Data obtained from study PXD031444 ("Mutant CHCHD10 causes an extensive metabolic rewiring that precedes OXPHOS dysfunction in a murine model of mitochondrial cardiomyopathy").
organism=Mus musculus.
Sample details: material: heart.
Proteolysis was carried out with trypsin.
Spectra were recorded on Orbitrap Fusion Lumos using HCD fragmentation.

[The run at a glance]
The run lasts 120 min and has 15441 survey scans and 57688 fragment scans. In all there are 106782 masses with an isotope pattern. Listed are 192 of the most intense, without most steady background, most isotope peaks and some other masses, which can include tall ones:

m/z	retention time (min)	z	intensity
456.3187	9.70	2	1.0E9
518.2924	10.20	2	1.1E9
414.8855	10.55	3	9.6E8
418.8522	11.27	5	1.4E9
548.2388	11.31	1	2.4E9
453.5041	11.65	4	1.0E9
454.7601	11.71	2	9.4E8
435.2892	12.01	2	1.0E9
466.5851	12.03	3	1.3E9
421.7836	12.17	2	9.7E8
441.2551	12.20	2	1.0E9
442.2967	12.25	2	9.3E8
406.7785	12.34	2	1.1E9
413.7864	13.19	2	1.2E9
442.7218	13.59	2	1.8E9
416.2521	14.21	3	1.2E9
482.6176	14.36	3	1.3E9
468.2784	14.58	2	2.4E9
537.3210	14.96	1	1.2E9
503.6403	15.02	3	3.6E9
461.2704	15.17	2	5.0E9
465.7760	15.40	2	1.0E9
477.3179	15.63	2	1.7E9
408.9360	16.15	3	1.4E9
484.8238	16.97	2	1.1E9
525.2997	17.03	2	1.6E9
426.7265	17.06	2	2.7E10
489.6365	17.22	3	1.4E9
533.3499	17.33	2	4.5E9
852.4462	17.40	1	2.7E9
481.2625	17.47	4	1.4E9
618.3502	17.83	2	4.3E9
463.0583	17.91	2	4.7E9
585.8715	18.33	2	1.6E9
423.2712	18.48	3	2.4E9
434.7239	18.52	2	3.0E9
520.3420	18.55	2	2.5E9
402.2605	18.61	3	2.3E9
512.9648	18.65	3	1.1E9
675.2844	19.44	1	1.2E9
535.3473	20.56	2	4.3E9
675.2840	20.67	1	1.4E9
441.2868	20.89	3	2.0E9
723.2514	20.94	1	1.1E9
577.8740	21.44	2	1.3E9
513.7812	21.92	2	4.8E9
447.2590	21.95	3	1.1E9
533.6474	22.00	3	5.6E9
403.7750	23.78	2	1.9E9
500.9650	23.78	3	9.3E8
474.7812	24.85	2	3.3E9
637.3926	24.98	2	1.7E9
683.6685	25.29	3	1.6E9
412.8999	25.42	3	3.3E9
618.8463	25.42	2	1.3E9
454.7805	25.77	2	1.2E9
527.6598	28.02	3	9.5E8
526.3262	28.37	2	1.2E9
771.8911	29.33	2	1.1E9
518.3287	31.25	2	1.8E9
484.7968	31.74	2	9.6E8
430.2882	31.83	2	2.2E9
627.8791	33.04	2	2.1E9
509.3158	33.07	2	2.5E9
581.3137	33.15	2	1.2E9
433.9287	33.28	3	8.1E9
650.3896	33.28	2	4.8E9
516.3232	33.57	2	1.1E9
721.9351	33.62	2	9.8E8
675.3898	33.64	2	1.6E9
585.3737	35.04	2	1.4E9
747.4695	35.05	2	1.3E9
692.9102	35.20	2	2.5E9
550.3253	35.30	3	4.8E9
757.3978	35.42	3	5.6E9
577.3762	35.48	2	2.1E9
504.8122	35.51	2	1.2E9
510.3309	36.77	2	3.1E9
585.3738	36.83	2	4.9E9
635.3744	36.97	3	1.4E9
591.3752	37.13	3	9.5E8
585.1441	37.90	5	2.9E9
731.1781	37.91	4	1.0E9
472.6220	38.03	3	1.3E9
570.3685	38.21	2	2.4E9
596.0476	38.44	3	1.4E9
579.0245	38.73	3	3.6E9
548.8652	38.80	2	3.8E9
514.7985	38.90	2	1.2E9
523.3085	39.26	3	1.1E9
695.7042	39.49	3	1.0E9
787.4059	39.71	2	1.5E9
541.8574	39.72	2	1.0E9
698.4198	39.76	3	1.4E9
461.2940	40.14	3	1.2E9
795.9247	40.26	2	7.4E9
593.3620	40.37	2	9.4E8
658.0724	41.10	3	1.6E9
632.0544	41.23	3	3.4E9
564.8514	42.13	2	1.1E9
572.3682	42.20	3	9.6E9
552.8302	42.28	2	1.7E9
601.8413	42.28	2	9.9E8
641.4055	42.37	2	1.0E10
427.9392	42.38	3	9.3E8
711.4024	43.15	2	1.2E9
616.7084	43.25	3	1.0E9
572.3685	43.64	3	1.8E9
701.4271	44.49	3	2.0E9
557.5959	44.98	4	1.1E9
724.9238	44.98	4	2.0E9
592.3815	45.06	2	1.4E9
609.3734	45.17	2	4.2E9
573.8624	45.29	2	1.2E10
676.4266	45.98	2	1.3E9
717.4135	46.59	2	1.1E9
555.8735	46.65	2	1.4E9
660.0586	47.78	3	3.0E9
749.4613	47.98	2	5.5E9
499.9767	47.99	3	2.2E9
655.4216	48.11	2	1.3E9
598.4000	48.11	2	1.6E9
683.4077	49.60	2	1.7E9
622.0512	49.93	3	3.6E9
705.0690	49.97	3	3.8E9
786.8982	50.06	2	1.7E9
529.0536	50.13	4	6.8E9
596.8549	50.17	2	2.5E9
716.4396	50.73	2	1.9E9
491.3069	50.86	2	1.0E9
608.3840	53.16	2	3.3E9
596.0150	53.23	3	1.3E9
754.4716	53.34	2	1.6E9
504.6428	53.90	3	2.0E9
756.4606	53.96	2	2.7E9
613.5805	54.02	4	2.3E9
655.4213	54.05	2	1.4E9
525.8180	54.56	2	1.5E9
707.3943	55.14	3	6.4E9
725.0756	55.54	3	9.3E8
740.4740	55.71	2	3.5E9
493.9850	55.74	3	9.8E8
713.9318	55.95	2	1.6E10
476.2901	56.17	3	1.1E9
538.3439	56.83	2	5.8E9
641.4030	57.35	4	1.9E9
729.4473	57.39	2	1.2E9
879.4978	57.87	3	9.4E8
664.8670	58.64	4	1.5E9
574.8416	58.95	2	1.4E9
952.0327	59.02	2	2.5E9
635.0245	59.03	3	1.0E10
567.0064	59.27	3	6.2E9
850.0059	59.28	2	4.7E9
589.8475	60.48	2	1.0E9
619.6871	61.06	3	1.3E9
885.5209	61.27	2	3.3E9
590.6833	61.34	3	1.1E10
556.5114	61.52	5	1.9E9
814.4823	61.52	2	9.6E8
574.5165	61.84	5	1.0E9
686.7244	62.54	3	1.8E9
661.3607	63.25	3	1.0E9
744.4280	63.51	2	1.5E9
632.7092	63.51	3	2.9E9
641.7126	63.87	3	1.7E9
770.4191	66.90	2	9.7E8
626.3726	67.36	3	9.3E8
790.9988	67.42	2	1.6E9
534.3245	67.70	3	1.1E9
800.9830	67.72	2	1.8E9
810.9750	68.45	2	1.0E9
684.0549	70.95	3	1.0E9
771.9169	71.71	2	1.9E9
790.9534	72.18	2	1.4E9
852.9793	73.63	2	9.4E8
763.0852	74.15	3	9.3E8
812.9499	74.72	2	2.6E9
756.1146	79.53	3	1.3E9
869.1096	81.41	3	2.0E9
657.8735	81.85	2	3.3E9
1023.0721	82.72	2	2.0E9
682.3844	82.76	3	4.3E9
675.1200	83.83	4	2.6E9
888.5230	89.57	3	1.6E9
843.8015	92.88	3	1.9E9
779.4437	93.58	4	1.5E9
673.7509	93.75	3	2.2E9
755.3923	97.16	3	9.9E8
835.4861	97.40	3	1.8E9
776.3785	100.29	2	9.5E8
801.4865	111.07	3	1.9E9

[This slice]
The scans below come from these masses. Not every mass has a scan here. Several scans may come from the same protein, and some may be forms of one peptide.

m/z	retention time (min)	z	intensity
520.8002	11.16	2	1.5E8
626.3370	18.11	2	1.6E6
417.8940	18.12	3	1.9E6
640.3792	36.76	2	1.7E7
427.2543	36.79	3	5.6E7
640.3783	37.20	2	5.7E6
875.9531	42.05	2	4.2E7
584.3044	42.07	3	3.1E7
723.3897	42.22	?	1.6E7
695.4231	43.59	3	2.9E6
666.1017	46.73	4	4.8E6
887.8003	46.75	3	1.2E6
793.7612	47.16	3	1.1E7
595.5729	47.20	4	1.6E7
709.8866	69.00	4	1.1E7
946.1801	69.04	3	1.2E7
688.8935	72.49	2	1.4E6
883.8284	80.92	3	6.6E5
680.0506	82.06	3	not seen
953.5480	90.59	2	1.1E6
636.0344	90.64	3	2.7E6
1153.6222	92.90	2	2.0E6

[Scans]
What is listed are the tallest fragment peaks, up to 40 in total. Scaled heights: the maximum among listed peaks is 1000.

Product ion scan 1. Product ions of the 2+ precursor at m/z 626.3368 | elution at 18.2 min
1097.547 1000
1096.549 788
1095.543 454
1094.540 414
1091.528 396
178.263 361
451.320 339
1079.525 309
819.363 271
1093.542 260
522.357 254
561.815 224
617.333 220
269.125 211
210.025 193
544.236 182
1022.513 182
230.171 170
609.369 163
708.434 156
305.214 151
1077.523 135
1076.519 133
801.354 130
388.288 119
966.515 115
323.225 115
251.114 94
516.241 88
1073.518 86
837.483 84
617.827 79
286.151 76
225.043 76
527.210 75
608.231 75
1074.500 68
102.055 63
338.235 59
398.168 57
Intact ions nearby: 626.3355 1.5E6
ID: EREEWAK(tmtpro)
Est. probability: 99%
What each peak is:
102.055  a1
269.125  b2-NH3
286.151  b2
305.214  intact tag
398.168  b3-NH3
451.320  y1
516.241  a4
522.357  y2
527.210  b4-NH3
544.236  b4
561.815  y6++
617.333  p-H2O++
617.827  p-NH3++
708.434  y3
801.354  b6
837.483  y4
966.515  y5

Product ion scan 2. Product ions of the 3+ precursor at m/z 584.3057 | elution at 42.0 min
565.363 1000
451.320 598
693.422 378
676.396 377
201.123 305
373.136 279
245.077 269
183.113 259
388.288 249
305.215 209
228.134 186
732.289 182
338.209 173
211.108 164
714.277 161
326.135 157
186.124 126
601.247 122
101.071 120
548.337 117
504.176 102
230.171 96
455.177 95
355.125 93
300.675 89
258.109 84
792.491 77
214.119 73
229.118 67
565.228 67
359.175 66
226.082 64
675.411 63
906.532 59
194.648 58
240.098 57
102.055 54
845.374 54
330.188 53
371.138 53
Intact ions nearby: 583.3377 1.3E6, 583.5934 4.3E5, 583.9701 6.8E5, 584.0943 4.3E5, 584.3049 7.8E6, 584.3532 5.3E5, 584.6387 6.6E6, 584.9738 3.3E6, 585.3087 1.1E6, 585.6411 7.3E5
ID: EVDEQMLNVQNK(tmtpro)
Est. probability: 99%
What each peak is:
101.071  imm Q
102.055  a1
186.124  internal NV-CO
201.123  a2
211.108  b2-H2O
214.119  internal NV
228.134  internal LN
229.118  b2
240.098  internal EQ-H2O
245.077  internal DE
258.109  internal EQ
305.215  intact tag
326.135  b3-H2O
355.125  internal DEQ-H2O
359.175  internal MLN
373.136  internal DEQ
451.320  y1
455.177  b4-H2O
504.176  internal DEQM
548.337  y2-NH3
565.363  y2
601.247  b5
675.411  y3-H2O
676.396  y3-NH3
693.422  y3
714.277  b6-H2O
732.289  b6
792.491  y4
845.374  b7
906.532  y5

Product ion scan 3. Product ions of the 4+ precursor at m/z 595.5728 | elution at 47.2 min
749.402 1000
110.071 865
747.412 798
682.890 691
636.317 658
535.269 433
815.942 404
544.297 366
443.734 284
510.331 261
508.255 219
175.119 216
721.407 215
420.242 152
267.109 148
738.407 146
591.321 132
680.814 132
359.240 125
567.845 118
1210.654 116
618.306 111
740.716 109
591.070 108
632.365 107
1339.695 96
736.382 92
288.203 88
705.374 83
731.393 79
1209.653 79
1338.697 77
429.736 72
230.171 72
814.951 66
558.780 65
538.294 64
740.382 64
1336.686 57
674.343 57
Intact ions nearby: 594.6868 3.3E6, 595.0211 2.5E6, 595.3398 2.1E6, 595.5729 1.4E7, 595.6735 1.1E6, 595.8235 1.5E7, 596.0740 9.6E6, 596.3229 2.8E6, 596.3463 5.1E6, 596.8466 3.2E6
ID: (tmtpro)-DDTLHETEDVK(tmtpro)EAIR
Est. probability: 99%
What each peak is:
110.071  imm H
175.119  y1
267.109  internal HE
288.203  y2
359.240  y3
420.242  b1
443.734  b5++
508.255  b6++
510.331  y6++
535.269  b2
544.297  y11+++
558.780  b7++
567.845  y7++
591.070  p-H2O++++
591.321  p-NH3++++
618.306  b3-H2O
632.365  y8++
636.317  b3
680.814  b9++
682.890  y9++
721.407  a4
731.393  b4-H2O
738.407  y10-H2O++
747.412  y10++
749.402  b4
815.942  y11++

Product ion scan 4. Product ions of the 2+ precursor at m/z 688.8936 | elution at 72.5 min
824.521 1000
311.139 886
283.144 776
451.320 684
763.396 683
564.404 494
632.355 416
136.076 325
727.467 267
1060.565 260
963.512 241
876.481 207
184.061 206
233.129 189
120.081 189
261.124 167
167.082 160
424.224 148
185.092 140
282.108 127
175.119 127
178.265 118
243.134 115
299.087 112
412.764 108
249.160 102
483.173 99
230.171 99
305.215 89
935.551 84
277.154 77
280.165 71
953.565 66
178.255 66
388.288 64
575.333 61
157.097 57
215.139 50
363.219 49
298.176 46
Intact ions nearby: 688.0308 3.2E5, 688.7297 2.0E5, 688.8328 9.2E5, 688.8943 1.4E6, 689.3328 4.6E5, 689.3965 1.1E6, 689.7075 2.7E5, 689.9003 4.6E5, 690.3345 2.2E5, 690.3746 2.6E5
ID: FYLEPYLK(tmtpro)
Est. probability: 99%
What each peak is:
120.081  imm F
136.076  imm Y
215.139  internal LE-CO
233.129  internal PY-CO
243.134  internal LE
249.160  internal YL-CO
261.124  internal PY
277.154  internal YL
283.144  a2
305.215  intact tag
311.139  b2
412.764  y4++
424.224  b3
451.320  y1
564.404  y2
727.467  y3
824.521  y4
935.551  y5-H2O
953.565  y5

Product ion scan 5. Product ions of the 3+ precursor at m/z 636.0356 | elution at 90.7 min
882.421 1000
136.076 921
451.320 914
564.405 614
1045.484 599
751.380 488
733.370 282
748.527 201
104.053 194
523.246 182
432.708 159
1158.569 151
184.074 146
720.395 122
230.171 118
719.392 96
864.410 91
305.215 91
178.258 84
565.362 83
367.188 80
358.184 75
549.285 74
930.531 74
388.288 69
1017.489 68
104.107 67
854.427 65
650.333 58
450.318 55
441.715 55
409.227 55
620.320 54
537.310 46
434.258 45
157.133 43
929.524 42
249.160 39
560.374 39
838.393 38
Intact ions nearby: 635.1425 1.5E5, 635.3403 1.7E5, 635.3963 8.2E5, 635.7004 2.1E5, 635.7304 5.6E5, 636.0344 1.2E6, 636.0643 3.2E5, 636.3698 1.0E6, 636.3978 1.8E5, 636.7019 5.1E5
ID: (tmtpro)-EDTTMYLLALK(tmtpro)
Est. probability: 99%
What each peak is:
104.053  imm M
136.076  imm Y
305.215  intact tag
434.258  b1
451.320  y1
549.285  b2
564.405  y2
650.333  b3
733.370  b4-H2O
748.527  y4
751.380  b4
854.427  a5
864.410  b5-H2O
882.421  b5
1017.489  a6
1045.484  b6
1158.569  b7

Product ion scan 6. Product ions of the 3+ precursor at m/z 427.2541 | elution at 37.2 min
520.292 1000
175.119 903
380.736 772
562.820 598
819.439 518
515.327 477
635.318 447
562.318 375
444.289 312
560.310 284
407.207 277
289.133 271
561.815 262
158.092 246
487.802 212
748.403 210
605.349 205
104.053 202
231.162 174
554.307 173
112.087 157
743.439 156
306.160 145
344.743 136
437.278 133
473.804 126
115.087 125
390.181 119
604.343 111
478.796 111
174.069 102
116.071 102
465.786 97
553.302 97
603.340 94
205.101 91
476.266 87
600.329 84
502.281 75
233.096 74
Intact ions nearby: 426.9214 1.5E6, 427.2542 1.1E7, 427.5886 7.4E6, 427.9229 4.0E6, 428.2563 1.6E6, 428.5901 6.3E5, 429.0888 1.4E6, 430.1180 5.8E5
ID: (tmtpro)-RALDLTMR
Est. probability: 99%
What each peak is:
104.053  imm M
112.087  imm R-NH3
158.092  y1-NH3
175.119  y1
205.101  internal TM-CO
231.162  b1++
233.096  internal TM
289.133  y2-NH3
306.160  y2
380.736  b4++
390.181  y3-NH3
407.207  y3
437.278  b5++
478.796  b6-H2O++
487.802  b6++
502.281  y4-H2O
515.327  b2-NH3
520.292  y4
635.318  y5
743.439  b4-NH3
748.403  y6
819.439  y7

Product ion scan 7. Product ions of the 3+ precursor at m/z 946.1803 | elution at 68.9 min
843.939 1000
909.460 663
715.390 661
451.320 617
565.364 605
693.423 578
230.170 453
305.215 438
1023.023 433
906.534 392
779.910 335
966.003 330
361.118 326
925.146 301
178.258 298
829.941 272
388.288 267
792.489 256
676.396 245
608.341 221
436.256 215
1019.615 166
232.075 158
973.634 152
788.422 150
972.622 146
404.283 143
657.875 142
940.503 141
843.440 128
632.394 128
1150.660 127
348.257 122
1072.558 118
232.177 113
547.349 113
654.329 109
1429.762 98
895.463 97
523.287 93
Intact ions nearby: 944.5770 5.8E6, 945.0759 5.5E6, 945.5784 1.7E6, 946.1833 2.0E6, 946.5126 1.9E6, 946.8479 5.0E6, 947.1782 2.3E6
Relative to scan 2, this peptide measures about 1085.62 Da heavier. Shared peaks include that scan's y1, y2, y3, y4 and y5.
ID: (tmtpro)-MSMK(tmtpro)EVDEQMLNVQNK(tmtpro)
Est. probability: 99%
What each peak is:
305.215  intact tag
436.256  b1
451.320  y1
523.287  b2
547.349  y2-H2O
565.364  y2
608.341  b5++
654.329  b3
657.875  b6++
676.396  y3-NH3
693.423  y3
715.390  b7++
779.910  b8++
792.489  y4
843.939  b9++
906.534  y5
909.460  b10++
940.503  p-NH3+++
966.003  b11++
1019.615  y6
1023.023  b12++
1072.558  b13++
1150.660  y7
1429.762  b7

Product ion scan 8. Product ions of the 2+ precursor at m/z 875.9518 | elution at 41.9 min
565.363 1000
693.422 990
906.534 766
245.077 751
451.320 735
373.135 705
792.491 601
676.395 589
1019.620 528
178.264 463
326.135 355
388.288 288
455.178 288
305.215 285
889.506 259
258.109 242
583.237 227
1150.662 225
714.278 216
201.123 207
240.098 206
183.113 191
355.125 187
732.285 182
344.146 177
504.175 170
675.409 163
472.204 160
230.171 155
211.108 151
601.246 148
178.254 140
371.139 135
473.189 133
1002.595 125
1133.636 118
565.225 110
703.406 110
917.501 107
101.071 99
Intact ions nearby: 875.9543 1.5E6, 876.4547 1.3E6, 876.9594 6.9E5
The same neutral mass as scan 2, in a different charge state and at about the same time. Recurring here: scan 2's b5, b6, y1, y2, y3, y4 and y5.
ID: EVDEQMLNVQNK(tmtpro)
Est. probability: 99%
What each peak is:
101.071  imm Q
201.123  a2
211.108  b2-H2O
240.098  internal EQ-H2O
245.077  internal DE
258.109  internal EQ
305.215  intact tag
326.135  b3-H2O
344.146  b3
355.125  internal DEQ-H2O
373.135  internal DEQ
451.320  y1
455.178  b4-H2O
472.204  internal VDEQ
473.189  b4
504.175  internal DEQM
565.363  y2
583.237  b5-H2O
601.246  b5
675.409  y3-H2O
676.395  y3-NH3
693.422  y3
714.278  b6-H2O
732.285  b6
792.491  y4
889.506  y5-NH3
906.534  y5
1002.595  y6-NH3
1019.620  y6
1133.636  y7-NH3
1150.662  y7

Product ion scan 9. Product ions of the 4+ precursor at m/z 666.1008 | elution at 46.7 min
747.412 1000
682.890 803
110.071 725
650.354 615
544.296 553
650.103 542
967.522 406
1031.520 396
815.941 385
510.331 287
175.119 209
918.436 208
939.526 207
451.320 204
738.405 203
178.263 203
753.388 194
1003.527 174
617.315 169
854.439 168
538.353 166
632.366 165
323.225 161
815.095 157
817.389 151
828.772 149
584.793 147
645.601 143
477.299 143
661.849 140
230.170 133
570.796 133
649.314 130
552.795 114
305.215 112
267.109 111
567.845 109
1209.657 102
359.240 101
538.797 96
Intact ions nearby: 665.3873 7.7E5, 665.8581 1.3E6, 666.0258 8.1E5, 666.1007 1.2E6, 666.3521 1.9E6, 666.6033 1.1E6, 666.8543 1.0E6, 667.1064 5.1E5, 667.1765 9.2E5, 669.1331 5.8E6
Relative to scan 3, this peptide measures about 282.11 Da heavier. Shared peaks include that scan's y3, y6++, y7++, y8++, y9++, y10++, y11++ and y11+++. Moved by the same mass, divided by the ion's charge: that scan's b2 to 817.389 (b7 here), b3 to 918.436 (b8 here), b4 to 1031.520 (b9 here), b5++ to 584.793 (b10++ here), b6++ to 649.314 (b11++ here).
ID: LGLM(ox)RDDTLHETEDVK(tmtpro)EAIR
Est. probability: 99%
What each peak is:
110.071  imm H
175.119  y1
267.109  internal HE
305.215  intact tag
359.240  y3
510.331  y6++
544.296  y11+++
567.845  y7++
584.793  b10++
632.366  y8++
649.314  b11++
650.103  p-CH4SO++++
650.354  p-CH4SO++++ M+1
661.849  p-NH3++++
682.890  y9++
738.405  y10-H2O++
747.412  y10++
753.388  b7-CH4SO
815.941  y11++
817.389  b7
854.439  b8-CH4SO
918.436  b8
967.522  b9-CH4SO
1003.527  a9
1031.520  b9

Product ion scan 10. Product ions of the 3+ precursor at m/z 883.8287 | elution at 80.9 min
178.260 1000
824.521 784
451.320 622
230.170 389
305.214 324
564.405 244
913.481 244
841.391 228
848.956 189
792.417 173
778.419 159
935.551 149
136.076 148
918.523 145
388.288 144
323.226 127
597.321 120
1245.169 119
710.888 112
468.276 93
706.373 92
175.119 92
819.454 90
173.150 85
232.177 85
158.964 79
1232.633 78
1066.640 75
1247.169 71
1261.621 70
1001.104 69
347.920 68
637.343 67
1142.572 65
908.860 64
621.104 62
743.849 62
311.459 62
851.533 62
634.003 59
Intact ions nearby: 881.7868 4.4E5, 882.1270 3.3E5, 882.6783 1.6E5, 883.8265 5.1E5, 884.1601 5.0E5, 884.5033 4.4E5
Against scan 4, this peptide measures about 1272.69 Da heavier. Shared peaks include scan 4's y1, y2 and y4.
ID: (tmtpro)-YEEDK(tmtpro)FYLEPYLK(tmtpro)
Est. probability: 99%
What each peak is:
136.076  imm Y
305.214  intact tag
451.320  y1
468.276  b1
564.405  y2
597.321  b2
710.888  b6++
792.417  b7++
824.521  y4
841.391  b4
848.956  b8++
913.481  b9++
935.551  y5-H2O
1066.640  y6

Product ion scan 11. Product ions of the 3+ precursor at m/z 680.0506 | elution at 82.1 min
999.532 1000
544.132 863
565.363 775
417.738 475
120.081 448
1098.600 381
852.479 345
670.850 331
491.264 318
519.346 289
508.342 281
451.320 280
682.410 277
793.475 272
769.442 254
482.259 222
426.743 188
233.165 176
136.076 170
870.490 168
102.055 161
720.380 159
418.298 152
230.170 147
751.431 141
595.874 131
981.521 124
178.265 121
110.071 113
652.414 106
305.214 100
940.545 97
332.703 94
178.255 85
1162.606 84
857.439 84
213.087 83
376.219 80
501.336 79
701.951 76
ID: (tmtpro)-LTYSTEVFLDGGK(tmtpro)
Est. probability: 99%
What each peak is:
102.055  imm E
120.081  imm F
136.076  imm Y
305.214  intact tag
418.298  b1
451.320  y1
501.336  b2-H2O
508.342  y2
519.346  b2
565.363  y3
682.410  b3
751.431  b4-H2O
769.442  b4
793.475  y5
852.479  b5-H2O
870.490  b5
940.545  y6
981.521  b6-H2O
999.532  b6
1098.600  b7

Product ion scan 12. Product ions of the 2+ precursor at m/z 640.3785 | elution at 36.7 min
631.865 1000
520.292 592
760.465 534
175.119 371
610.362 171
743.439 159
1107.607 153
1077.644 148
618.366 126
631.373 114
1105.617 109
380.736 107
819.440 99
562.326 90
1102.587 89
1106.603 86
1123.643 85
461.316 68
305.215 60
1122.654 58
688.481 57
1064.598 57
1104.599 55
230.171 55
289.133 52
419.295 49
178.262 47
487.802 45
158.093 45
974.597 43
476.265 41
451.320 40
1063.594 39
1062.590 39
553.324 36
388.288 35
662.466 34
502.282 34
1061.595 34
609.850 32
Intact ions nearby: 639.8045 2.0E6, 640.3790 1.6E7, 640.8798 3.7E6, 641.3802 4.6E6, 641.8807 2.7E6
The same neutral mass as scan 6, in a different charge state and at about the same time. The peaks in common include that scan's b4++, b6++, y1, y4 and y7.
ID: (tmtpro)-RALDLTMR
Est. probability: 95%
What each peak is:
158.093  y1-NH3
175.119  y1
289.133  y2-NH3
305.215  intact tag
380.736  b4++
461.316  b1
487.802  b6++
502.282  y4-H2O
520.292  y4
553.324  b7++
631.373  p-H2O++
631.865  p-NH3++
743.439  b4-NH3
760.465  b4
819.440  y7
974.597  b6

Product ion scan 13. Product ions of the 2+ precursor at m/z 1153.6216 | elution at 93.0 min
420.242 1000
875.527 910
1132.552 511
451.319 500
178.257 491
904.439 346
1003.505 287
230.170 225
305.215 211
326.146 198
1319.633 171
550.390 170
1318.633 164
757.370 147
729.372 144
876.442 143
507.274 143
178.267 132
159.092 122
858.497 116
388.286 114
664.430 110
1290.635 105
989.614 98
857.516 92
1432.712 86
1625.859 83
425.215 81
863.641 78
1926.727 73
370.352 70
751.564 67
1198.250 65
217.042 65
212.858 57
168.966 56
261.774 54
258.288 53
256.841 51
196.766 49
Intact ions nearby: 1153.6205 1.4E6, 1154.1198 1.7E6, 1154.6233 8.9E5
ID: (tmtpro)-N(deam)SSYFVEWIPNNVK(tmtpro)
Est. probability: 99%
What each peak is:
159.092  imm W
305.215  intact tag
326.146  internal PNN
420.242  b1
425.215  internal PNNV
451.319  y1
507.274  b2
550.390  y2
664.430  y3
729.372  a4
757.370  b4
858.497  y5-NH3
875.527  y5
876.442  a5
904.439  b5
1003.505  b6
1132.552  b7
1290.635  a8
1318.633  b8
1319.633  b8 M+1

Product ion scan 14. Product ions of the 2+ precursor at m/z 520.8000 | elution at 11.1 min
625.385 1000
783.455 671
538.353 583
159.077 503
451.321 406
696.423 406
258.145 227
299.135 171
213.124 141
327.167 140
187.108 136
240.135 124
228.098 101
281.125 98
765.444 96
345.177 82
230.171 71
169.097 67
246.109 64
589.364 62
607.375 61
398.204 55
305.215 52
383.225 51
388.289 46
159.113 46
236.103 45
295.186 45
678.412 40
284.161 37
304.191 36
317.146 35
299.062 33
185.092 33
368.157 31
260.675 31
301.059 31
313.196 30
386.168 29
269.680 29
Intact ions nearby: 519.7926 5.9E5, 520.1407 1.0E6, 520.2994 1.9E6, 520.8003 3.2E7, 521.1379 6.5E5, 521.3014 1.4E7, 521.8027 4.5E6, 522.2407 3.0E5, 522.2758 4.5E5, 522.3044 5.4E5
ID: SAVSASSK(tmtpro)
Est. probability: 99%
What each peak is:
159.077  b2
159.113  internal VS-CO
169.097  internal VS-H2O
187.108  internal VS
228.098  internal SAS-H2O
240.135  b3-H2O
246.109  internal SAS
258.145  b3
305.215  intact tag
327.167  b4-H2O
345.177  b4
383.225  y5-H2O++
398.204  b5-H2O
451.321  y1
538.353  y2
607.375  y3-H2O
625.385  y3
678.412  y4-H2O
696.423  y4
765.444  y5-H2O
783.455  y5

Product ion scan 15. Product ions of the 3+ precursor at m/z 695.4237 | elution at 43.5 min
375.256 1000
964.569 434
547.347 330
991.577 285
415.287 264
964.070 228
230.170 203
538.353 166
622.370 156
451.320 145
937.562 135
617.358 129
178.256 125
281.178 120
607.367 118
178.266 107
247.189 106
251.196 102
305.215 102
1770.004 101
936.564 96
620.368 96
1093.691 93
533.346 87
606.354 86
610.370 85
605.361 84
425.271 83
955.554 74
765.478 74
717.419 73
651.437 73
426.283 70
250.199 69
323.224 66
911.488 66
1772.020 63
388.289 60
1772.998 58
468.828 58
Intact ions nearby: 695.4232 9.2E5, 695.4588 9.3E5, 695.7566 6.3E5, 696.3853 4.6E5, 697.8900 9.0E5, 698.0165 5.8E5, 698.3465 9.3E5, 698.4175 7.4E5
ID: (tmtpro)-K(tmtpro)NLEPENLSK(tmtpro)
Est. probability: 99%
What each peak is:
305.215  intact tag
426.283  b2++
451.320  y1
538.353  y2
547.347  b4++
617.358  y8++
651.437  y3
717.419  b7++
765.478  y4
991.577  y6
1093.691  b4

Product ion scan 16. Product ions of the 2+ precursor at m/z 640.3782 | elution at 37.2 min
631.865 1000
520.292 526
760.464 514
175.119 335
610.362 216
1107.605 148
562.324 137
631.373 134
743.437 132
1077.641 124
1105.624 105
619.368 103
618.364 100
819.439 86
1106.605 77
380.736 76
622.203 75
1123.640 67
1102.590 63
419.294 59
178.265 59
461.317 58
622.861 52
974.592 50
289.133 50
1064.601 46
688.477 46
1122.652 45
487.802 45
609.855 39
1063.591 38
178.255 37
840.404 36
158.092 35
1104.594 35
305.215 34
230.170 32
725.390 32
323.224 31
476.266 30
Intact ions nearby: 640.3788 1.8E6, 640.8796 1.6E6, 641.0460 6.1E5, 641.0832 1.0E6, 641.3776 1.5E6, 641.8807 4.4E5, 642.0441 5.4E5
The same precursor as scan 12. Shared peaks include that scan's b1, b4, b4++, b6, b6++, y1, y4 and y7.
ID: (tmtpro)-RALDLTMR
Est. probability: 95%
What each peak is:
158.092  y1-NH3
175.119  y1
289.133  y2-NH3
305.215  intact tag
380.736  b4++
461.317  b1
487.802  b6++
520.292  y4
631.373  p-H2O++
631.865  p-NH3++
743.437  b4-NH3
760.464  b4
819.439  y7
974.592  b6

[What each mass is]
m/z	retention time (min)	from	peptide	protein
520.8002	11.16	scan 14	SAVSASSK(tmtpro)	Uqcrb
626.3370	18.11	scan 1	EREEWAK(tmtpro)	Uqcrb
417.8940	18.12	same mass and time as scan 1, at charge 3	EREEWAK(tmtpro)	Uqcrb
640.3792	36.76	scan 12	(tmtpro)-RALDLTMR	Uqcrb
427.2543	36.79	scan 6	(tmtpro)-RALDLTMR	Uqcrb
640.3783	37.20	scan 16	(tmtpro)-RALDLTMR	Uqcrb
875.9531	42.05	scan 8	EVDEQMLNVQNK(tmtpro)	Tubb2a (or a close relative)
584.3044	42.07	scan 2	EVDEQMLNVQNK(tmtpro)	Tubb2a (or a close relative)
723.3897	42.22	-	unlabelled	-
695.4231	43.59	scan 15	(tmtpro)-K(tmtpro)NLEPENLSK(tmtpro)	Mttp
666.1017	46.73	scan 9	LGLM(ox)RDDTLHETEDVK(tmtpro)EAIR	Uqcrb
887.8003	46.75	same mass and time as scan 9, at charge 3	LGLM(ox)RDDTLHETEDVK(tmtpro)EAIR	Uqcrb
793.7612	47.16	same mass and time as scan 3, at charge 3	(tmtpro)-DDTLHETEDVK(tmtpro)EAIR	Uqcrb
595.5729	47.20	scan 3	(tmtpro)-DDTLHETEDVK(tmtpro)EAIR	Uqcrb
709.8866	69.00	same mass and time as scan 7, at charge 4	(tmtpro)-MSMK(tmtpro)EVDEQMLNVQNK(tmtpro)	Tubb2a (or a close relative)
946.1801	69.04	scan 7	(tmtpro)-MSMK(tmtpro)EVDEQMLNVQNK(tmtpro)	Tubb2a (or a close relative)
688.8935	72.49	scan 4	FYLEPYLK(tmtpro)	Uqcrb
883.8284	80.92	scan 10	(tmtpro)-YEEDK(tmtpro)FYLEPYLK(tmtpro)	Uqcrb
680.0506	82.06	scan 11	(tmtpro)-LTYSTEVFLDGGK(tmtpro)	Mttp
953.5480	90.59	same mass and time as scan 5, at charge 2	(tmtpro)-EDTTMYLLALK(tmtpro)	Mttp
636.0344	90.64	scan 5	(tmtpro)-EDTTMYLLALK(tmtpro)	Mttp
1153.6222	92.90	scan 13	(tmtpro)-N(deam)SSYFVEWIPNNVK(tmtpro)	Tubb2a (or a close relative)

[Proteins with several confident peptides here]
- Scans 1, 3, 4, 6, 9, 10, 12, 14 and 16: 7 peptides of Cytochrome b-c1 complex subunit 7 (Uqcrb, Q9D855). These scans cover residues 5-12, 30-49, 65-72, 84-96 and 104-110 of its 111 residues.
- Scans 2, 7, 8 and 13: 3 peptides of Tubulin beta-2A chain (Tubb2a, Q7TMM9). These scans cover residues 321-350 of its 445 residues. Each could also come from a close relative.
- Scans 5, 11 and 15: 3 peptides of Microsomal triglyceride transfer protein large subunit (Mttp, O08601). These scans cover residues 36-48, 313-322 and 468-478 of its 894 residues.